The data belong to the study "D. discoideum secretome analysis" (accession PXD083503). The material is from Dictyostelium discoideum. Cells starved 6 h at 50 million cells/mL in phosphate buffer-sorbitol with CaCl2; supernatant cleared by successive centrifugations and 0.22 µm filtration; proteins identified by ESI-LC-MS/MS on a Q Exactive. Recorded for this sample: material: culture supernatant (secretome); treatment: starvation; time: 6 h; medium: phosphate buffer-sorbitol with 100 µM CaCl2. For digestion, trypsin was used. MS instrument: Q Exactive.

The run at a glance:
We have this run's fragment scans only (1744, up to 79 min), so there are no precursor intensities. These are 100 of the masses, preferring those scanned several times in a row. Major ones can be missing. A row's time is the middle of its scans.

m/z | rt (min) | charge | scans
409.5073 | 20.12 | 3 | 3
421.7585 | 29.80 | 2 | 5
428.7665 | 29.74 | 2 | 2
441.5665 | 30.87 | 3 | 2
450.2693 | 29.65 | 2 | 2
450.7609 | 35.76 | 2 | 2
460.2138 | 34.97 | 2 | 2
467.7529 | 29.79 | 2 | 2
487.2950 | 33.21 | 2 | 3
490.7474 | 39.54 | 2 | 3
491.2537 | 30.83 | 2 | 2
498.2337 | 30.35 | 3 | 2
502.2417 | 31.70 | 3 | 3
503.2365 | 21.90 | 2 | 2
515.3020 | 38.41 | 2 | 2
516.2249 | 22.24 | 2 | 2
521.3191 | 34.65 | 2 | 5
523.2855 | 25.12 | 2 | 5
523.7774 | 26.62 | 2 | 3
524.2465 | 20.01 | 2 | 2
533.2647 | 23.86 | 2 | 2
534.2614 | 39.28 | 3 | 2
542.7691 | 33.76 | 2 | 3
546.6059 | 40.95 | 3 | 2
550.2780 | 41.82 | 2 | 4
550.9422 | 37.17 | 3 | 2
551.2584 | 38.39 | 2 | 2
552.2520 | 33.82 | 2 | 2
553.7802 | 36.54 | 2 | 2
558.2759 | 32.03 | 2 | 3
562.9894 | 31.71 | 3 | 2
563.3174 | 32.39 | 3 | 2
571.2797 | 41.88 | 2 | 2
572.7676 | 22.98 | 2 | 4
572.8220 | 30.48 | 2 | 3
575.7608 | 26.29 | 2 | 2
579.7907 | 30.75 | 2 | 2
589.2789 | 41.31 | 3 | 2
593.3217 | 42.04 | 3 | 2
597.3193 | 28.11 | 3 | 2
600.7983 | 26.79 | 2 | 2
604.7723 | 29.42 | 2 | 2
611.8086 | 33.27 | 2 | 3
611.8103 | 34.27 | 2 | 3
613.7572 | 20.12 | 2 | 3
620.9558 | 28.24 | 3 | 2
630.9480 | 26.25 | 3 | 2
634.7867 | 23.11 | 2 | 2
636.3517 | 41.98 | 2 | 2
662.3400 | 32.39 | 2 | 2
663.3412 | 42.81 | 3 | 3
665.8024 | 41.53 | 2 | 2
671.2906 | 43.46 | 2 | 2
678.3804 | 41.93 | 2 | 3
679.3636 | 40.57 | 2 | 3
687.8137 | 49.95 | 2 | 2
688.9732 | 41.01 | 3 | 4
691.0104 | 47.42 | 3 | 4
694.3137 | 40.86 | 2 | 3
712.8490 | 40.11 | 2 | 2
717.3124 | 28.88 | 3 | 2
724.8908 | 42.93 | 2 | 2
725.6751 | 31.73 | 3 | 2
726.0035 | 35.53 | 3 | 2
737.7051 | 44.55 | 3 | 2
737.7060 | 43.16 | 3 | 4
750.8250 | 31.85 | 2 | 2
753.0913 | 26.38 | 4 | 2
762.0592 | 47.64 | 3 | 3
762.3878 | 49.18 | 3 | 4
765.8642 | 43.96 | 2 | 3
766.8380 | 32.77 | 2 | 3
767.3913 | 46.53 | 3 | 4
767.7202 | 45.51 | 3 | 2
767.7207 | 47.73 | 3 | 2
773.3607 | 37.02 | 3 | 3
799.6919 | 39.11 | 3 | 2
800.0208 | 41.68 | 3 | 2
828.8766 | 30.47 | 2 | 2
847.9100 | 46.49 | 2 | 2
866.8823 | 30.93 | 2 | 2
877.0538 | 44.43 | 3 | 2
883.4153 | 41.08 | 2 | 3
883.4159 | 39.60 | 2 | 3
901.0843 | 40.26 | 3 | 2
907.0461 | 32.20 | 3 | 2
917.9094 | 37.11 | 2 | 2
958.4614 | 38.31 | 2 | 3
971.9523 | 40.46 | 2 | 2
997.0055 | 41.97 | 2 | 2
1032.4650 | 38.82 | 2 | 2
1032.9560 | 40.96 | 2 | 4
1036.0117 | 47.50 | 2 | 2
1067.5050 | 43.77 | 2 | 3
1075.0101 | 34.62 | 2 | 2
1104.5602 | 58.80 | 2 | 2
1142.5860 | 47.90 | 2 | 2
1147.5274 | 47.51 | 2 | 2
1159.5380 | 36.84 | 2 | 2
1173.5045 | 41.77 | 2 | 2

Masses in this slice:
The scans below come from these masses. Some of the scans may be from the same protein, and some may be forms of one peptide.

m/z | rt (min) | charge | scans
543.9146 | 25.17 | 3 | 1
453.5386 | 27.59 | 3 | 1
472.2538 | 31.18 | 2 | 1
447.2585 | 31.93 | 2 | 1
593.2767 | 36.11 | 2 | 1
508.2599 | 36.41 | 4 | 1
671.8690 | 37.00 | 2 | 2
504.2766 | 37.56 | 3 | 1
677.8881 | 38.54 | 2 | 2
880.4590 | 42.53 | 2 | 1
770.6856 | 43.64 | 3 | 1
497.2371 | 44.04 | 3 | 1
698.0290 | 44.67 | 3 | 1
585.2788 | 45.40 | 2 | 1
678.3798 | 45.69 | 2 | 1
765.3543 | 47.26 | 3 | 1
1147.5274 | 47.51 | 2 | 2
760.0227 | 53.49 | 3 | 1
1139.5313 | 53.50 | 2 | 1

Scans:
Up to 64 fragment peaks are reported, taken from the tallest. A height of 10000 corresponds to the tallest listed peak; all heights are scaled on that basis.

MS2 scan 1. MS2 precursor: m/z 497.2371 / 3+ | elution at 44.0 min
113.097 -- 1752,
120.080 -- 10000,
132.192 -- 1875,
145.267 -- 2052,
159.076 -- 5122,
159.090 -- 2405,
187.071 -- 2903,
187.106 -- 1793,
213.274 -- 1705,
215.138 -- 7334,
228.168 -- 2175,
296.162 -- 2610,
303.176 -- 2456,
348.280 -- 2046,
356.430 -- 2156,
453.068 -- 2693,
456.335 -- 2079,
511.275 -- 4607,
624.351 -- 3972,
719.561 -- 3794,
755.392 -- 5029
Explained peaks: none made
Peptide call: none found

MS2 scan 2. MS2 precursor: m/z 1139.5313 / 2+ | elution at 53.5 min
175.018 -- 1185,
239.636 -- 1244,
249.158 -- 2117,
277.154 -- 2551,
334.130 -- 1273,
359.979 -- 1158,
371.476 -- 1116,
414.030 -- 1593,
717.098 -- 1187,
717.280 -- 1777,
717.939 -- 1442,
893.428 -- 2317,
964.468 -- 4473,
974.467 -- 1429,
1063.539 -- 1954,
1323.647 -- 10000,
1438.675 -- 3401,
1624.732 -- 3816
Explained peaks: 249.158 -> a2; 277.154 -> b2; 893.428 -> y9; 964.468 -> y10; 1063.539 -> y11; 1323.647 -> y13; 1438.675 -> y14; 1624.732 -> y16
Peptide call: IYETFGEDPYVASMMGAAAVR
Probability: 0.90
Source protein: Lysosomal beta glucosidase (gluA, Q23892)

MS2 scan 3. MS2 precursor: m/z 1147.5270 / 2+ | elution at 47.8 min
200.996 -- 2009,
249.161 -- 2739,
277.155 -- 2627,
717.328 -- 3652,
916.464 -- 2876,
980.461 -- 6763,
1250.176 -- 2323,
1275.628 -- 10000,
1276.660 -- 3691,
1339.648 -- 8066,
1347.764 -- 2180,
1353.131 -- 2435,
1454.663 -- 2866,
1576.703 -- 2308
Explained peaks: 249.161 -> a2; 277.155 -> b2; 916.464 -> y10-CH4SO; 980.461 -> y10; 1339.648 -> y13; 1454.663 -> y14
Peptide call: IYETFGEDPYVASM(+15.99)MGAAAVR
Probability: 0.30
Alternative assignments: IYETFGEDPYVASMM(+15.99)GAAAVR, 0.25
Source protein: Lysosomal beta glucosidase (gluA, Q23892), if the peptide is right

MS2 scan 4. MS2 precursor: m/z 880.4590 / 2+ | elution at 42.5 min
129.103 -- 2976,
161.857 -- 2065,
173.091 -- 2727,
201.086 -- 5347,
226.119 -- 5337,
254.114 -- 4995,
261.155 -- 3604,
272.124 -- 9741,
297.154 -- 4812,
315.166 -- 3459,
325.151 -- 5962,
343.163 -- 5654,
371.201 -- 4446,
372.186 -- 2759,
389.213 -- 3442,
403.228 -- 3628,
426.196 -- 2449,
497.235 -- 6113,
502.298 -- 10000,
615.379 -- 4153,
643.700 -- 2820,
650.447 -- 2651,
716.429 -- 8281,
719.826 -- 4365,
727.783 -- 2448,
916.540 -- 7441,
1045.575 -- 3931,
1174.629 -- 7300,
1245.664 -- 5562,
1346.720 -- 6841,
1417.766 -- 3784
Explained peaks: 129.103 -> y1-H2O; 173.091 -> a2; 201.086 -> b2; 254.114 -> b3-H2O; 261.155 -> y2; 272.124 -> b3; 315.166 -> a4; 325.151 -> b4-H2O; 343.163 -> b4; 371.201 -> y3-H2O; 372.186 -> y3-NH3; 389.213 -> y3; 497.235 -> b6-H2O; 502.298 -> y4; 615.379 -> y5; 716.429 -> y6; 916.540 -> y8; 1045.575 -> y9; 1174.629 -> y10; 1245.664 -> y11; 1346.720 -> y12; 1417.766 -> y13
Peptide call: EAAAATAEESITLLQNK
Probability: 0.99
Source protein: Lysosomal beta glucosidase (gluA, Q23892)

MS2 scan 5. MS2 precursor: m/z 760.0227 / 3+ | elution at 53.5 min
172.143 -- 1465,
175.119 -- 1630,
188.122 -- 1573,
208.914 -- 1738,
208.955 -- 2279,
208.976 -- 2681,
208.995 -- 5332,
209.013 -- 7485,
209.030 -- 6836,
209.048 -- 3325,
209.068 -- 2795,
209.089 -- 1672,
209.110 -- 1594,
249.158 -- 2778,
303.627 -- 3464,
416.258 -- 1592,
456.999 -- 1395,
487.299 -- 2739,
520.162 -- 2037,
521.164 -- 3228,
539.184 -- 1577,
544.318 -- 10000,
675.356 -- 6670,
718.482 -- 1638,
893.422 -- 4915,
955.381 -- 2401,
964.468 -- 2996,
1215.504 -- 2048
Explained peaks: 175.119 -> y1; 249.158 -> a2; 416.258 -> y4; 487.299 -> y5; 544.318 -> y6; 675.356 -> y7; 893.422 -> y9; 955.381 -> b8; 964.468 -> y10; 1215.504 -> b10
Peptide call: IYETFGEDPYVASMMGAAAVR
Probability: 0.90
Source protein: Lysosomal beta glucosidase (gluA, Q23892)

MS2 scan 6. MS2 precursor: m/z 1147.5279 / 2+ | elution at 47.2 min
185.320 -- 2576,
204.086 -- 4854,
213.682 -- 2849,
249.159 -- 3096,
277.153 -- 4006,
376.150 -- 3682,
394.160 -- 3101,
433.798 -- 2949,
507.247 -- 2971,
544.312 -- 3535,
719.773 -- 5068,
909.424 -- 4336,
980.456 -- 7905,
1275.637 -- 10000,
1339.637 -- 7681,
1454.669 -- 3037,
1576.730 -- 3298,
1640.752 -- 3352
Explained peaks: 249.159 -> a2; 277.153 -> b2; 376.150 -> int. DPY; 394.160 -> int. YET; 507.247 -> b4; 544.312 -> y6; 909.424 -> y9; 980.456 -> y10; 1275.637 -> y13-CH4SO; 1339.637 -> y13; 1454.669 -> y14; 1576.730 -> y16-CH4SO; 1640.752 -> y16
Peptide call: IYETFGEDPYVASMM(+15.99)GAAAVR
Probability: 0.45
Alternative assignments: IYETFGEDPYVASM(+15.99)MGAAAVR, 0.40
Source protein: Lysosomal beta glucosidase (gluA, Q23892)

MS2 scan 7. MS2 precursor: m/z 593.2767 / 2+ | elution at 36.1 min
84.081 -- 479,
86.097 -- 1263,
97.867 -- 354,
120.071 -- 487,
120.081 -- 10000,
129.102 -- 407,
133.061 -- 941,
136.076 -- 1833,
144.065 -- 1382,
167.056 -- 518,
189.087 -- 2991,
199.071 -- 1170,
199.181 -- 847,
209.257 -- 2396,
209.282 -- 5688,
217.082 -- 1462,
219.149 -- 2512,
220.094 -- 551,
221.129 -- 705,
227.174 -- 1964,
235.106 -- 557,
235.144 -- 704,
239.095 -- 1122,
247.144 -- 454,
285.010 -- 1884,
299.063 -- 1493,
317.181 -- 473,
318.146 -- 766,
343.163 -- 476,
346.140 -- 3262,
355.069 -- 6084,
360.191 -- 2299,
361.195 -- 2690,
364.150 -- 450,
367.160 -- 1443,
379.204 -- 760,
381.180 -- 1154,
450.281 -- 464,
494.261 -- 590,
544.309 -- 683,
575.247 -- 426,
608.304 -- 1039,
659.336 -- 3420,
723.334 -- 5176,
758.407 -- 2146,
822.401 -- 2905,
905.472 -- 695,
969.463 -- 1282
Explained peaks: 84.081 -> Imm-K-NH3; 86.097 -> Imm-L/I; 120.081 -> Imm-F; 129.102 -> y1-H2O; 189.087 -> a2; 199.071 -> b2-H2O; 217.082 -> b2; 317.181 -> y3-CH4SO; 343.163 -> int. DNL; 346.140 -> b3-H2O; 364.150 -> b3; 381.180 -> y3; 494.261 -> y4; 544.309 -> y5-CH4SO; 608.304 -> y5; 659.336 -> y6-CH4SO; 723.334 -> y6; 758.407 -> y7-CH4SO; 822.401 -> y7; 905.472 -> y8-CH4SO; 969.463 -> y8
Peptide call: DTFVDNLM(+15.99)SK
Probability: 0.99
Source protein: Lysosomal beta glucosidase (gluA, Q23892)

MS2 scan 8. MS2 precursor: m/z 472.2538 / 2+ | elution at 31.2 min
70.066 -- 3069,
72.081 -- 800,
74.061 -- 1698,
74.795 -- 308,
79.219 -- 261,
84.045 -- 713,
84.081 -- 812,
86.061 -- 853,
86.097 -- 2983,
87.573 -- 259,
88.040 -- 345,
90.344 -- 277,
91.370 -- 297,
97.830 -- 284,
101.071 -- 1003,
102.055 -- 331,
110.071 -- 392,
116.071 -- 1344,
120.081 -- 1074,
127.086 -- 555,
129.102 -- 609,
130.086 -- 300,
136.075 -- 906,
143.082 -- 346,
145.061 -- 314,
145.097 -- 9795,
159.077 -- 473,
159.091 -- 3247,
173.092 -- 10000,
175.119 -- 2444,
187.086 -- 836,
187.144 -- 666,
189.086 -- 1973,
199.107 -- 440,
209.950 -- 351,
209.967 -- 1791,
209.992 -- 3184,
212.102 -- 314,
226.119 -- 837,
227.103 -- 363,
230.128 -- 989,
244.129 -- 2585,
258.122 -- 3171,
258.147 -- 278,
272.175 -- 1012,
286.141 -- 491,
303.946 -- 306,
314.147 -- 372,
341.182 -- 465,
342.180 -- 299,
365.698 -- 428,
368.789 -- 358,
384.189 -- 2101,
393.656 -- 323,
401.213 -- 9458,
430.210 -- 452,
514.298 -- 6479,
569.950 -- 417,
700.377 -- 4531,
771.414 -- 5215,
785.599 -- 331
Explained peaks: 70.066 -> Imm-P; 74.061 -> a1; 84.045 -> Imm-E-H2O; 86.097 -> Imm-L/I; 102.055 -> Imm-E; 143.082 -> int. AA; 145.097 -> a2; 159.091 -> Imm-W; 173.092 -> b2; 175.119 -> y1; 199.107 -> int. PE-CO; 226.119 -> b3-H2O; 227.103 -> int. PE; 230.128 -> int. AW-CO; 244.129 -> b3; 258.122 -> int. AW; 342.180 -> y5-NH3++; 384.189 -> y3-NH3; 401.213 -> y3; 430.210 -> b4; 514.298 -> y4; 700.377 -> y5; 771.414 -> y6
Peptide call: TAAWIPER
Probability: 0.99
Source protein: Lysosomal beta glucosidase (gluA, Q23892)

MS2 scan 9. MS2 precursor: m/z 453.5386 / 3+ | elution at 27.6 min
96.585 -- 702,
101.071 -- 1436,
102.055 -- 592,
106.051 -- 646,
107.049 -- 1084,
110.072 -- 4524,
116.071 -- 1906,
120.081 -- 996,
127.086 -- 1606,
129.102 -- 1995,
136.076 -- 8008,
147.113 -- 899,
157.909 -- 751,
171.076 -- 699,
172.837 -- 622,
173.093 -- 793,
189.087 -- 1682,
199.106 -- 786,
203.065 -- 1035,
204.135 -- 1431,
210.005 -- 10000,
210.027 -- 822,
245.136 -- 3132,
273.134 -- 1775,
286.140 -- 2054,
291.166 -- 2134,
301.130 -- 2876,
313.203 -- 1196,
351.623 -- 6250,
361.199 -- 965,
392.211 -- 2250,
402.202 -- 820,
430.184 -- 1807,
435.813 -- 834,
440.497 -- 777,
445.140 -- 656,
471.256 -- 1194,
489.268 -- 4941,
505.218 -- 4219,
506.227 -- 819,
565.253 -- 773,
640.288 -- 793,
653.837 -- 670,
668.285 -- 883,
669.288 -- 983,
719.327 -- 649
Explained peaks: 110.072 -> Imm-H; 120.081 -> Imm-F; 129.102 -> y1-H2O; 136.076 -> Imm-Y; 147.113 -> y1; 171.076 -> int. TS-H2O; 189.087 -> int. TS; 199.106 -> int. PT; 203.065 -> int. SD; 204.135 -> y2; 245.136 -> y5++; 273.134 -> a2; 286.140 -> int. PTS; 291.166 -> y3; 301.130 -> b2; 392.211 -> y4; 430.184 -> b3-H2O; 471.256 -> y5-H2O; 489.268 -> y5; 505.218 -> b4; 640.288 -> a5; 668.285 -> b5
Peptide call: HYFGYSDPTSGK
Probability: 0.99
Source protein: Lysosomal beta glucosidase (gluA, Q23892)

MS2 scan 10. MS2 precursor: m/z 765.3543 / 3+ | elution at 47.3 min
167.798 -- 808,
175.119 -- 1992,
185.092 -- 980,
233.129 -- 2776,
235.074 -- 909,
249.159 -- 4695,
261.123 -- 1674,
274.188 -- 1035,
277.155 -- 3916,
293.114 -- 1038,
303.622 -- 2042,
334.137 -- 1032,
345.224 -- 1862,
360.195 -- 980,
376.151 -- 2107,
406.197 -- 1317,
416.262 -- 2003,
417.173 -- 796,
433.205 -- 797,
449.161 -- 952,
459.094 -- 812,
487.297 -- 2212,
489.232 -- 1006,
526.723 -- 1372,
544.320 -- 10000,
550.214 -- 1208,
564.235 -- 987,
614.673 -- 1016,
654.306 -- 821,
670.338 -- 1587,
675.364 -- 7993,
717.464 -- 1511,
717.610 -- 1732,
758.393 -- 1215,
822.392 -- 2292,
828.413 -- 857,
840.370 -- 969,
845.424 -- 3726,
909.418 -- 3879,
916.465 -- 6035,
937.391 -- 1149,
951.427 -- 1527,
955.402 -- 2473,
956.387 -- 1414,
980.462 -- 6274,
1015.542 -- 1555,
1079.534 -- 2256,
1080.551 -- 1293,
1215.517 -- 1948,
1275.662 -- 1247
Against scan 2, this peptide measures about 15.99 Da heavier. Shared peaks include that scan's b2. Moved by the same mass: scan 2's y9 to 909.418, y10 to 980.462, y11 to 1079.534.
Explained peaks: 175.119 -> y1; 233.129 -> int. PY-CO; 235.074 -> int. SM(+15.99); 249.159 -> a2; 261.123 -> int. PY; 274.188 -> y2; 277.155 -> b2; 293.114 -> int. YE; 334.137 -> int. FGE; 345.224 -> y3; 376.151 -> int. DPY; 406.197 -> b3; 416.262 -> y4; 487.297 -> y5; 489.232 -> b4-H2O; 544.320 -> y6; 654.306 -> b5; 670.338 -> y13++; 675.364 -> y7; 758.393 -> y8-CH4SO; 822.392 -> y8; 840.370 -> b7; 845.424 -> y9-CH4SO; 909.418 -> y9; 916.465 -> y10-CH4SO; 937.391 -> b8-H2O; 955.402 -> b8; 980.462 -> y10; 1079.534 -> y11; 1215.517 -> b10
Peptide call: IYETFGEDPYVASM(+15.99)MGAAAVR
Probability: 0.98
Source protein: Lysosomal beta glucosidase (gluA, Q23892)

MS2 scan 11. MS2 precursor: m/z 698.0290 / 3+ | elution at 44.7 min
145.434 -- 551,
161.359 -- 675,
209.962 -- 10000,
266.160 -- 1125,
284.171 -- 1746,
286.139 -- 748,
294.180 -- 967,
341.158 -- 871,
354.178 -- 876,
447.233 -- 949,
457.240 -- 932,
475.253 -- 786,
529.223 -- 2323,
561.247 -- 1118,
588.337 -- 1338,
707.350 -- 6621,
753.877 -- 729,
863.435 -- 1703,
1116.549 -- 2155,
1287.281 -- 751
Explained peaks: 266.160 -> y2-H2O; 284.171 -> y2; 286.139 -> int. GDI; 354.178 -> y5++; 447.233 -> y3; 475.253 -> int. PLTY; 529.223 -> int. PGTTGD; 561.247 -> int. PYYH; 588.337 -> b5; 707.350 -> y5; 863.435 -> y7; 1116.549 -> b11
Peptide call: LPLTYPGTTGDIGVPYYHK
Probability: 0.90
Source protein: Lysosomal beta glucosidase (gluA, Q23892)

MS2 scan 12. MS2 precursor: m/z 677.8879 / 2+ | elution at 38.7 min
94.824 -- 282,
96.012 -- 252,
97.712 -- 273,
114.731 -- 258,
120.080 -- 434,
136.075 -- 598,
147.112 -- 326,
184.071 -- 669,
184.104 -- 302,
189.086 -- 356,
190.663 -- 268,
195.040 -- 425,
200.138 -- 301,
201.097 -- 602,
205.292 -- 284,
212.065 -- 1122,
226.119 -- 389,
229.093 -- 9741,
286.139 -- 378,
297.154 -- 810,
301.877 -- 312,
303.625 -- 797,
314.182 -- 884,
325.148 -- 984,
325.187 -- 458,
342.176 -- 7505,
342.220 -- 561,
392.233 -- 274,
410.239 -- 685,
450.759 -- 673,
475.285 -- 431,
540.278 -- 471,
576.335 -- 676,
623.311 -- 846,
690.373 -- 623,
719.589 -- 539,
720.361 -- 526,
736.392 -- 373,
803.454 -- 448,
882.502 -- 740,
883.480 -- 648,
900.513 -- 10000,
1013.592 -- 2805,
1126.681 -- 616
Explained peaks: 147.112 -> y1; 201.097 -> a2; 212.065 -> b2-NH3; 229.093 -> b2; 314.182 -> a3; 325.148 -> b3-NH3; 325.187 -> int. PLN; 342.176 -> b3; 450.759 -> y8++; 475.285 -> y4; 540.278 -> int. PLNTN; 576.335 -> y5; 690.373 -> y6; 803.454 -> y7; 882.502 -> y8-H2O; 883.480 -> y8-NH3; 900.513 -> y8; 1013.592 -> y9; 1126.681 -> y10
Peptide call: NNILPLNTNTIK
Probability: 0.99
Source protein: Lysosomal beta glucosidase (gluA, Q23892)

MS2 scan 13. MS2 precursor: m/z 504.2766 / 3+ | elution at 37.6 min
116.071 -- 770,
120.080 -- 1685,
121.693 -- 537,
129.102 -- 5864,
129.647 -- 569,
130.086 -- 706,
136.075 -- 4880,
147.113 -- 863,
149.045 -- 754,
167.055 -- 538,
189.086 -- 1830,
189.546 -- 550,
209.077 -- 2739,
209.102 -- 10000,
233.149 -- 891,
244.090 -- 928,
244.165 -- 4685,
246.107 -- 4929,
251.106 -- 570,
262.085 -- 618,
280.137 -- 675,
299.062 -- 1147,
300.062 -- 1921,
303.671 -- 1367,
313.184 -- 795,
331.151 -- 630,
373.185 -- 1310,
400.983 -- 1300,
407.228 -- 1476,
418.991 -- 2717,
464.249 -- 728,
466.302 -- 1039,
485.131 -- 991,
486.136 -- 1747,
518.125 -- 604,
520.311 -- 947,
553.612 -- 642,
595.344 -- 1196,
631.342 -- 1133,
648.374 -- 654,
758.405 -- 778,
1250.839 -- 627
Explained peaks: 129.102 -> y1-H2O; 130.086 -> y1-NH3; 136.075 -> Imm-Y; 147.113 -> y1; 244.165 -> y2; 407.228 -> y3; 466.302 -> b4-H2O; 520.311 -> y4; 595.344 -> b5-H2O; 631.342 -> y5-NH3; 648.374 -> y5; 758.405 -> b6-H2O
Peptide call: ELKLEYSQIYPK
Probability: 0.90
Source protein: Lysosomal beta glucosidase (gluA, Q23892)

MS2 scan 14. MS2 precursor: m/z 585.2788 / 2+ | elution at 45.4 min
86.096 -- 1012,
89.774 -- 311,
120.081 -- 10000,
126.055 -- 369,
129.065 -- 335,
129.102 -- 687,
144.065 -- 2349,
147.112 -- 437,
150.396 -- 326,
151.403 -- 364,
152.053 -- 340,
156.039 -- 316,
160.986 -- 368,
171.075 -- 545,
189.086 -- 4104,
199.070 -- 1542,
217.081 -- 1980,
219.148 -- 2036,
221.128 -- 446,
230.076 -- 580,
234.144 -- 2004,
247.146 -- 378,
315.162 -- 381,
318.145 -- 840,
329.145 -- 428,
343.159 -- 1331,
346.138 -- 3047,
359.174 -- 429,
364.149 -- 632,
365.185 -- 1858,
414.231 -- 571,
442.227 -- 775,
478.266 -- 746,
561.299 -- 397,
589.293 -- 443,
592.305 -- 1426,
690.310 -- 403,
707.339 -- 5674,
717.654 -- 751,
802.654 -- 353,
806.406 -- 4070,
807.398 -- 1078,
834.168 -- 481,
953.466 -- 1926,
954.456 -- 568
Against scan 7, the neutral mass is about 16.00 Da lighter. Shared peaks include scan 7's b2 and b3. Moved by the same mass: that scan's y3 to 365.185, y4 to 478.266, y5 to 592.305, y6 to 707.339, y7 to 806.406.
Explained peaks: 86.096 -> Imm-L/I; 120.081 -> Imm-F; 129.102 -> y1-H2O; 147.112 -> y1; 189.086 -> a2; 199.070 -> b2-H2O; 217.081 -> b2; 230.076 -> int. DN; 234.144 -> y2; 329.145 -> int. VDN; 343.159 -> int. DNL; 346.138 -> b3-H2O; 359.174 -> int. NLM; 364.149 -> b3; 365.185 -> y3; 442.227 -> int. VDNL; 478.266 -> y4; 592.305 -> y5; 690.310 -> y6-NH3; 707.339 -> y6; 806.406 -> y7; 953.466 -> y8
Peptide call: DTFVDNLMSK
Probability: 0.99
Source protein: Lysosomal beta glucosidase (gluA, Q23892)

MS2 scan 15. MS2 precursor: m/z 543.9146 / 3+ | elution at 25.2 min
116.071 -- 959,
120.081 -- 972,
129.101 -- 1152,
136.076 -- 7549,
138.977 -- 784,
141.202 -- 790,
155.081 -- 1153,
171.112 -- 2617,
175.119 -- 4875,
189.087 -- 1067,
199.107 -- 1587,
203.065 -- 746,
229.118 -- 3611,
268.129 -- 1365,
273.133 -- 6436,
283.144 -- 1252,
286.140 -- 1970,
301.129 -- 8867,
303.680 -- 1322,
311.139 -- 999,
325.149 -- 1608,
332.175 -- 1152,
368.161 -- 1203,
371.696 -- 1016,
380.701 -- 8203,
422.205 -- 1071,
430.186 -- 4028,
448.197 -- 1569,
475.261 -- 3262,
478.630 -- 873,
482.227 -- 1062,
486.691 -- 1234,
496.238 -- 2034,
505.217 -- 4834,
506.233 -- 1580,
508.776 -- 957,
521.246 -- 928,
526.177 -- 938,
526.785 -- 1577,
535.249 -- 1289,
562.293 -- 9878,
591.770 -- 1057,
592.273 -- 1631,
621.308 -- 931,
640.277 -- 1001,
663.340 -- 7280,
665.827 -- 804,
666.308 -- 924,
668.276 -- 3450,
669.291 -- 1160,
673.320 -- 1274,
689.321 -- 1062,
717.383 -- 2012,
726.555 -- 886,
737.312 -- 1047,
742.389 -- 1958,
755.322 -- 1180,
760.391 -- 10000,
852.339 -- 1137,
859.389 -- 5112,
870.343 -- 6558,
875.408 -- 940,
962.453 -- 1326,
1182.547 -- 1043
Compared with scan 9, the neutral mass is about 271.13 Da heavier. Shared peaks include that scan's b2, b4 and b5. Moved by the same mass, divided by the ion's charge: scan 9's y2 to 475.261 (y4 here), y3 to 562.293 (y5 here), y4 to 663.340 (y6 here), y5 to 760.391 (y7 here), y5++ to 380.701 (y7++ here).
Explained peaks: 120.081 -> Imm-F; 136.076 -> Imm-Y; 171.112 -> int. PT-CO; 175.119 -> y1; 189.087 -> int. TS; 199.107 -> int. PT; 203.065 -> int. SD; 268.129 -> int. PTS-H2O; 273.133 -> a2; 283.144 -> int. YF-CO; 286.140 -> int. PTS; 301.129 -> b2; 311.139 -> int. YF; 332.175 -> y6++; 368.161 -> int. YFG; 371.696 -> y7-H2O++; 380.701 -> y7++; 430.186 -> b3-H2O; 448.197 -> b3; 475.261 -> y4; 505.217 -> b4; 562.293 -> y5; 591.770 -> y11++; 663.340 -> y6; 668.276 -> b5; 737.312 -> b6-H2O; 742.389 -> y7-H2O; 755.322 -> b6; 760.391 -> y7; 852.339 -> b7-H2O; 870.343 -> b7; 875.408 -> y8; 962.453 -> y9; 1182.547 -> y11
Peptide call: HYFGYSDPTSGKDR
Probability: 0.99
Source protein: Lysosomal beta glucosidase (gluA, Q23892)

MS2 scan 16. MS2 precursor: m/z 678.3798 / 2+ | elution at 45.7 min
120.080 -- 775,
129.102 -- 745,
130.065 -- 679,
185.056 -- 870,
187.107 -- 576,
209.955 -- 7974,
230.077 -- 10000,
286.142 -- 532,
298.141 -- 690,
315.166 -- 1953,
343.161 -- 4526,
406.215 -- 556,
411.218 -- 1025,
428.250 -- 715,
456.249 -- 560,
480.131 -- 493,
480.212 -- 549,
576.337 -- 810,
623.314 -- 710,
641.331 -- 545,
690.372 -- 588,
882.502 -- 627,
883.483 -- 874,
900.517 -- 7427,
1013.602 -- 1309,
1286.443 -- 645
Explained peaks: 129.102 -> y1-H2O; 230.077 -> b2; 315.166 -> a3; 343.161 -> b3; 428.250 -> a4; 456.249 -> b4; 576.337 -> y5; 641.331 -> int. PLNTNT; 690.372 -> y6; 882.502 -> y8-H2O; 883.483 -> y8-NH3; 900.517 -> y8; 1013.602 -> y9
Peptide call: N(+0.98)NILPLNTNTIK
Probability: 0.45
Alternative assignments: NN(+0.98)ILPLNTNTIK, 0.45
Source protein: Lysosomal beta glucosidase (gluA, Q23892)

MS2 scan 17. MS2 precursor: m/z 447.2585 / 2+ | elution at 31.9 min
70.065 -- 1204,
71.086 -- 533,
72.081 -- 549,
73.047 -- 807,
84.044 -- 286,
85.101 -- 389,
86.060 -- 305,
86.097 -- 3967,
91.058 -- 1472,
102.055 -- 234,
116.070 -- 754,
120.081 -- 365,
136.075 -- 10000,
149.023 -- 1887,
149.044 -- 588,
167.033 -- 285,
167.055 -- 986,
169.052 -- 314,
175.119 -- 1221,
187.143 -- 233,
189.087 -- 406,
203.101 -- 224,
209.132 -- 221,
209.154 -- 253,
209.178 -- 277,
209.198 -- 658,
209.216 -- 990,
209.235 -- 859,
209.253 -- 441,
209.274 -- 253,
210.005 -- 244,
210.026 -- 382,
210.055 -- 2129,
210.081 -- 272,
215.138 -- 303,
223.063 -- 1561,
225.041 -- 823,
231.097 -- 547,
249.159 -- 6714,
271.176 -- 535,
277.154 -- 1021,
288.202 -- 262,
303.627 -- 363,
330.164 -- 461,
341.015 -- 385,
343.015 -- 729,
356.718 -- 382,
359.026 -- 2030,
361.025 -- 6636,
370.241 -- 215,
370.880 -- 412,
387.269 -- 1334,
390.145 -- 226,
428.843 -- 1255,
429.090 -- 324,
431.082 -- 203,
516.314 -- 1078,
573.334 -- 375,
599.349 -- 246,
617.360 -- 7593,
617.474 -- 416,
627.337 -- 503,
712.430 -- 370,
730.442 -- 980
Explained peaks: 72.081 -> Imm-V; 84.044 -> Imm-E-H2O; 86.097 -> Imm-L/I; 102.055 -> Imm-E; 136.075 -> Imm-Y; 175.119 -> y1; 187.143 -> int. LT-CO; 203.101 -> int. TE-CO; 215.138 -> int. LT; 231.097 -> int. TE; 249.159 -> a2; 271.176 -> y2-NH3; 277.154 -> b2; 288.202 -> y2; 330.164 -> int. TEV; 356.718 -> y6-H2O++; 370.241 -> y3-NH3; 387.269 -> y3; 516.314 -> y4; 599.349 -> y5-H2O; 617.360 -> y5; 712.430 -> y6-H2O; 730.442 -> y6
Peptide call: YLTEVLR
Probability: 0.99
Source protein: Lysosomal beta glucosidase (gluA, Q23892)

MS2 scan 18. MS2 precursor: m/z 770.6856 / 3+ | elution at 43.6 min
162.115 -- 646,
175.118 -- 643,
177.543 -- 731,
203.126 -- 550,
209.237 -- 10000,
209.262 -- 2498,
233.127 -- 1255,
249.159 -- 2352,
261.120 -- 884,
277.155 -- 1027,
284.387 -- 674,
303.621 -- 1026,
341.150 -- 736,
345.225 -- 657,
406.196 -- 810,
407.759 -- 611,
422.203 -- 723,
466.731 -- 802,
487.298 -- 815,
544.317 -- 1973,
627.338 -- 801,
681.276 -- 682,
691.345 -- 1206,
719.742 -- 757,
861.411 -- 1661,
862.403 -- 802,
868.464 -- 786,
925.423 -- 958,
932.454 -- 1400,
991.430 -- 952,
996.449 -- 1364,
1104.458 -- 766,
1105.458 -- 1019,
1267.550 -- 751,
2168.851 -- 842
Relative to scan 10, this peptide measures about 15.99 Da heavier. The peaks in common include scan 10's b2, b3, y1, y3, y5 and y6. Moved by the same mass: scan 10's y7 to 691.345, y9 to 925.423, y10 to 996.449.
Explained peaks: 175.118 -> y1; 249.159 -> a2; 277.155 -> b2; 345.225 -> y3; 406.196 -> b3; 487.298 -> y5; 544.317 -> y6; 691.345 -> y7; 925.423 -> y9; 932.454 -> y10-CH4SO; 996.449 -> y10
Peptide call: IYETFGEDPYVASM(+15.99)M(+15.99)GAAAVR
Probability: 0.90
Source protein: Lysosomal beta glucosidase (gluA, Q23892)

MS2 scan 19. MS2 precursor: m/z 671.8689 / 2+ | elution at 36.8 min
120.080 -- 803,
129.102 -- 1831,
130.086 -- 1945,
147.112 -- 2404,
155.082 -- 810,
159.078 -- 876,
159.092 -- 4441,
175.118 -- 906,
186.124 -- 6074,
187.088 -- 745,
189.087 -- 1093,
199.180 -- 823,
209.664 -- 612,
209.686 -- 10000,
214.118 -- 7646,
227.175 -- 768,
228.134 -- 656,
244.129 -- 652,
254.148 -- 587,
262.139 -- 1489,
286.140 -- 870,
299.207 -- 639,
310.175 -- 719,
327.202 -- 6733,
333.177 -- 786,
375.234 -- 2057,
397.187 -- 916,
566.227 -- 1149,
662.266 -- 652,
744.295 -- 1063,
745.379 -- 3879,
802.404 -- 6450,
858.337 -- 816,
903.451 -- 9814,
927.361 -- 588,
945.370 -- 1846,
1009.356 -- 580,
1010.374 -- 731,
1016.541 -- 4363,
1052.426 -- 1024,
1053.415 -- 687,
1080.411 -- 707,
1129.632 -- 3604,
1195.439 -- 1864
Explained peaks: 155.082 -> int. GP; 159.078 -> int. TG; 175.118 -> y1; 186.124 -> a2; 199.180 -> int. LL-CO; 214.118 -> b2; 227.175 -> int. LL; 299.207 -> a3; 310.175 -> b3-NH3; 327.202 -> b3; 375.234 -> y3; 745.379 -> y7; 802.404 -> y8; 903.451 -> y9; 1016.541 -> y10
Peptide call: NVLLTGPSADSIR
Probability: 0.99
Source protein: Lysosomal beta glucosidase (gluA, Q23892)

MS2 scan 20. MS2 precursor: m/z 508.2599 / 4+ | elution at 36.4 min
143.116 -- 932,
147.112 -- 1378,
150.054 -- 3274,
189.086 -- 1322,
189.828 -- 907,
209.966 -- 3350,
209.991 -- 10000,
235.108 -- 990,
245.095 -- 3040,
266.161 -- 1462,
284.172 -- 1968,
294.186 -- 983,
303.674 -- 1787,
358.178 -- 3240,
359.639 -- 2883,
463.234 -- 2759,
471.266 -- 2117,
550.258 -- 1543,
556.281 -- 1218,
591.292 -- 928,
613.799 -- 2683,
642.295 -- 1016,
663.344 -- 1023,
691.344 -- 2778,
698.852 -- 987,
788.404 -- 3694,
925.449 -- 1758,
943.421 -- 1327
Explained peaks: 147.112 -> y1; 245.095 -> int. PM(+15.99); 266.161 -> y2-H2O; 284.172 -> y2; 358.178 -> b3; 463.234 -> y8++; 471.266 -> b4; 556.281 -> y10++; 613.799 -> y11++; 691.344 -> b6; 698.852 -> y13++; 788.404 -> y7; 925.449 -> y8
Peptide call: IPM(+15.99)IYGLDSVHGANYVHK
Probability: 0.98
Source protein: Lysosomal beta glucosidase (gluA, Q23892)

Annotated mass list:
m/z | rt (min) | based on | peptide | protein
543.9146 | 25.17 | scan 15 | HYFGYSDPTSGKDR | gluA
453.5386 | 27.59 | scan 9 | HYFGYSDPTSGK | gluA
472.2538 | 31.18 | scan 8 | TAAWIPER | gluA
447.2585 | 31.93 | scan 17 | YLTEVLR | gluA
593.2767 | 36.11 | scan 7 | DTFVDNLM(+15.99)SK | gluA
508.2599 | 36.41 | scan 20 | IPM(+15.99)IYGLDSVHGANYVHK | gluA
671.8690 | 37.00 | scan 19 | NVLLTGPSADSIR | gluA
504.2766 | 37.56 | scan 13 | ELKLEYSQIYPK | gluA
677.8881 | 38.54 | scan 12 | NNILPLNTNTIK | gluA
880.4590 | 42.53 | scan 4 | EAAAATAEESITLLQNK | gluA
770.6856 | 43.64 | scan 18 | IYETFGEDPYVASM(+15.99)M(+15.99)GAAAVR | gluA
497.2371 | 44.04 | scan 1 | unknown | -
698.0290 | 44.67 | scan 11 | LPLTYPGTTGDIGVPYYHK | gluA
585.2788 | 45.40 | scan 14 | DTFVDNLMSK | gluA
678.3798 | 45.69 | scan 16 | N(+0.98)NILPLNTNTIK (site uncertain) | gluA
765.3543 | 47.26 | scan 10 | IYETFGEDPYVASM(+15.99)MGAAAVR | gluA
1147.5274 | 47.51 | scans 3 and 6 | IYETFGEDPYVASMM(+15.99)GAAAVR (site uncertain) | gluA
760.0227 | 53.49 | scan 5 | IYETFGEDPYVASMMGAAAVR | gluA
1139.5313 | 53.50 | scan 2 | IYETFGEDPYVASMMGAAAVR | gluA

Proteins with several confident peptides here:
- Scans 2, 4, 5, 6, 7, 8, 9, 10, 11, 12, 13, 14, 15, 16, 17, 18, 19 and 20: 12 peptides of Lysosomal beta glucosidase (gluA, Q23892). These scans cover residues 51-62, 77-86, 169-186, 240-260, 284-305, 345-351, 460-501 and 662-680 of its 821 residues. Scan 3 may belong here too.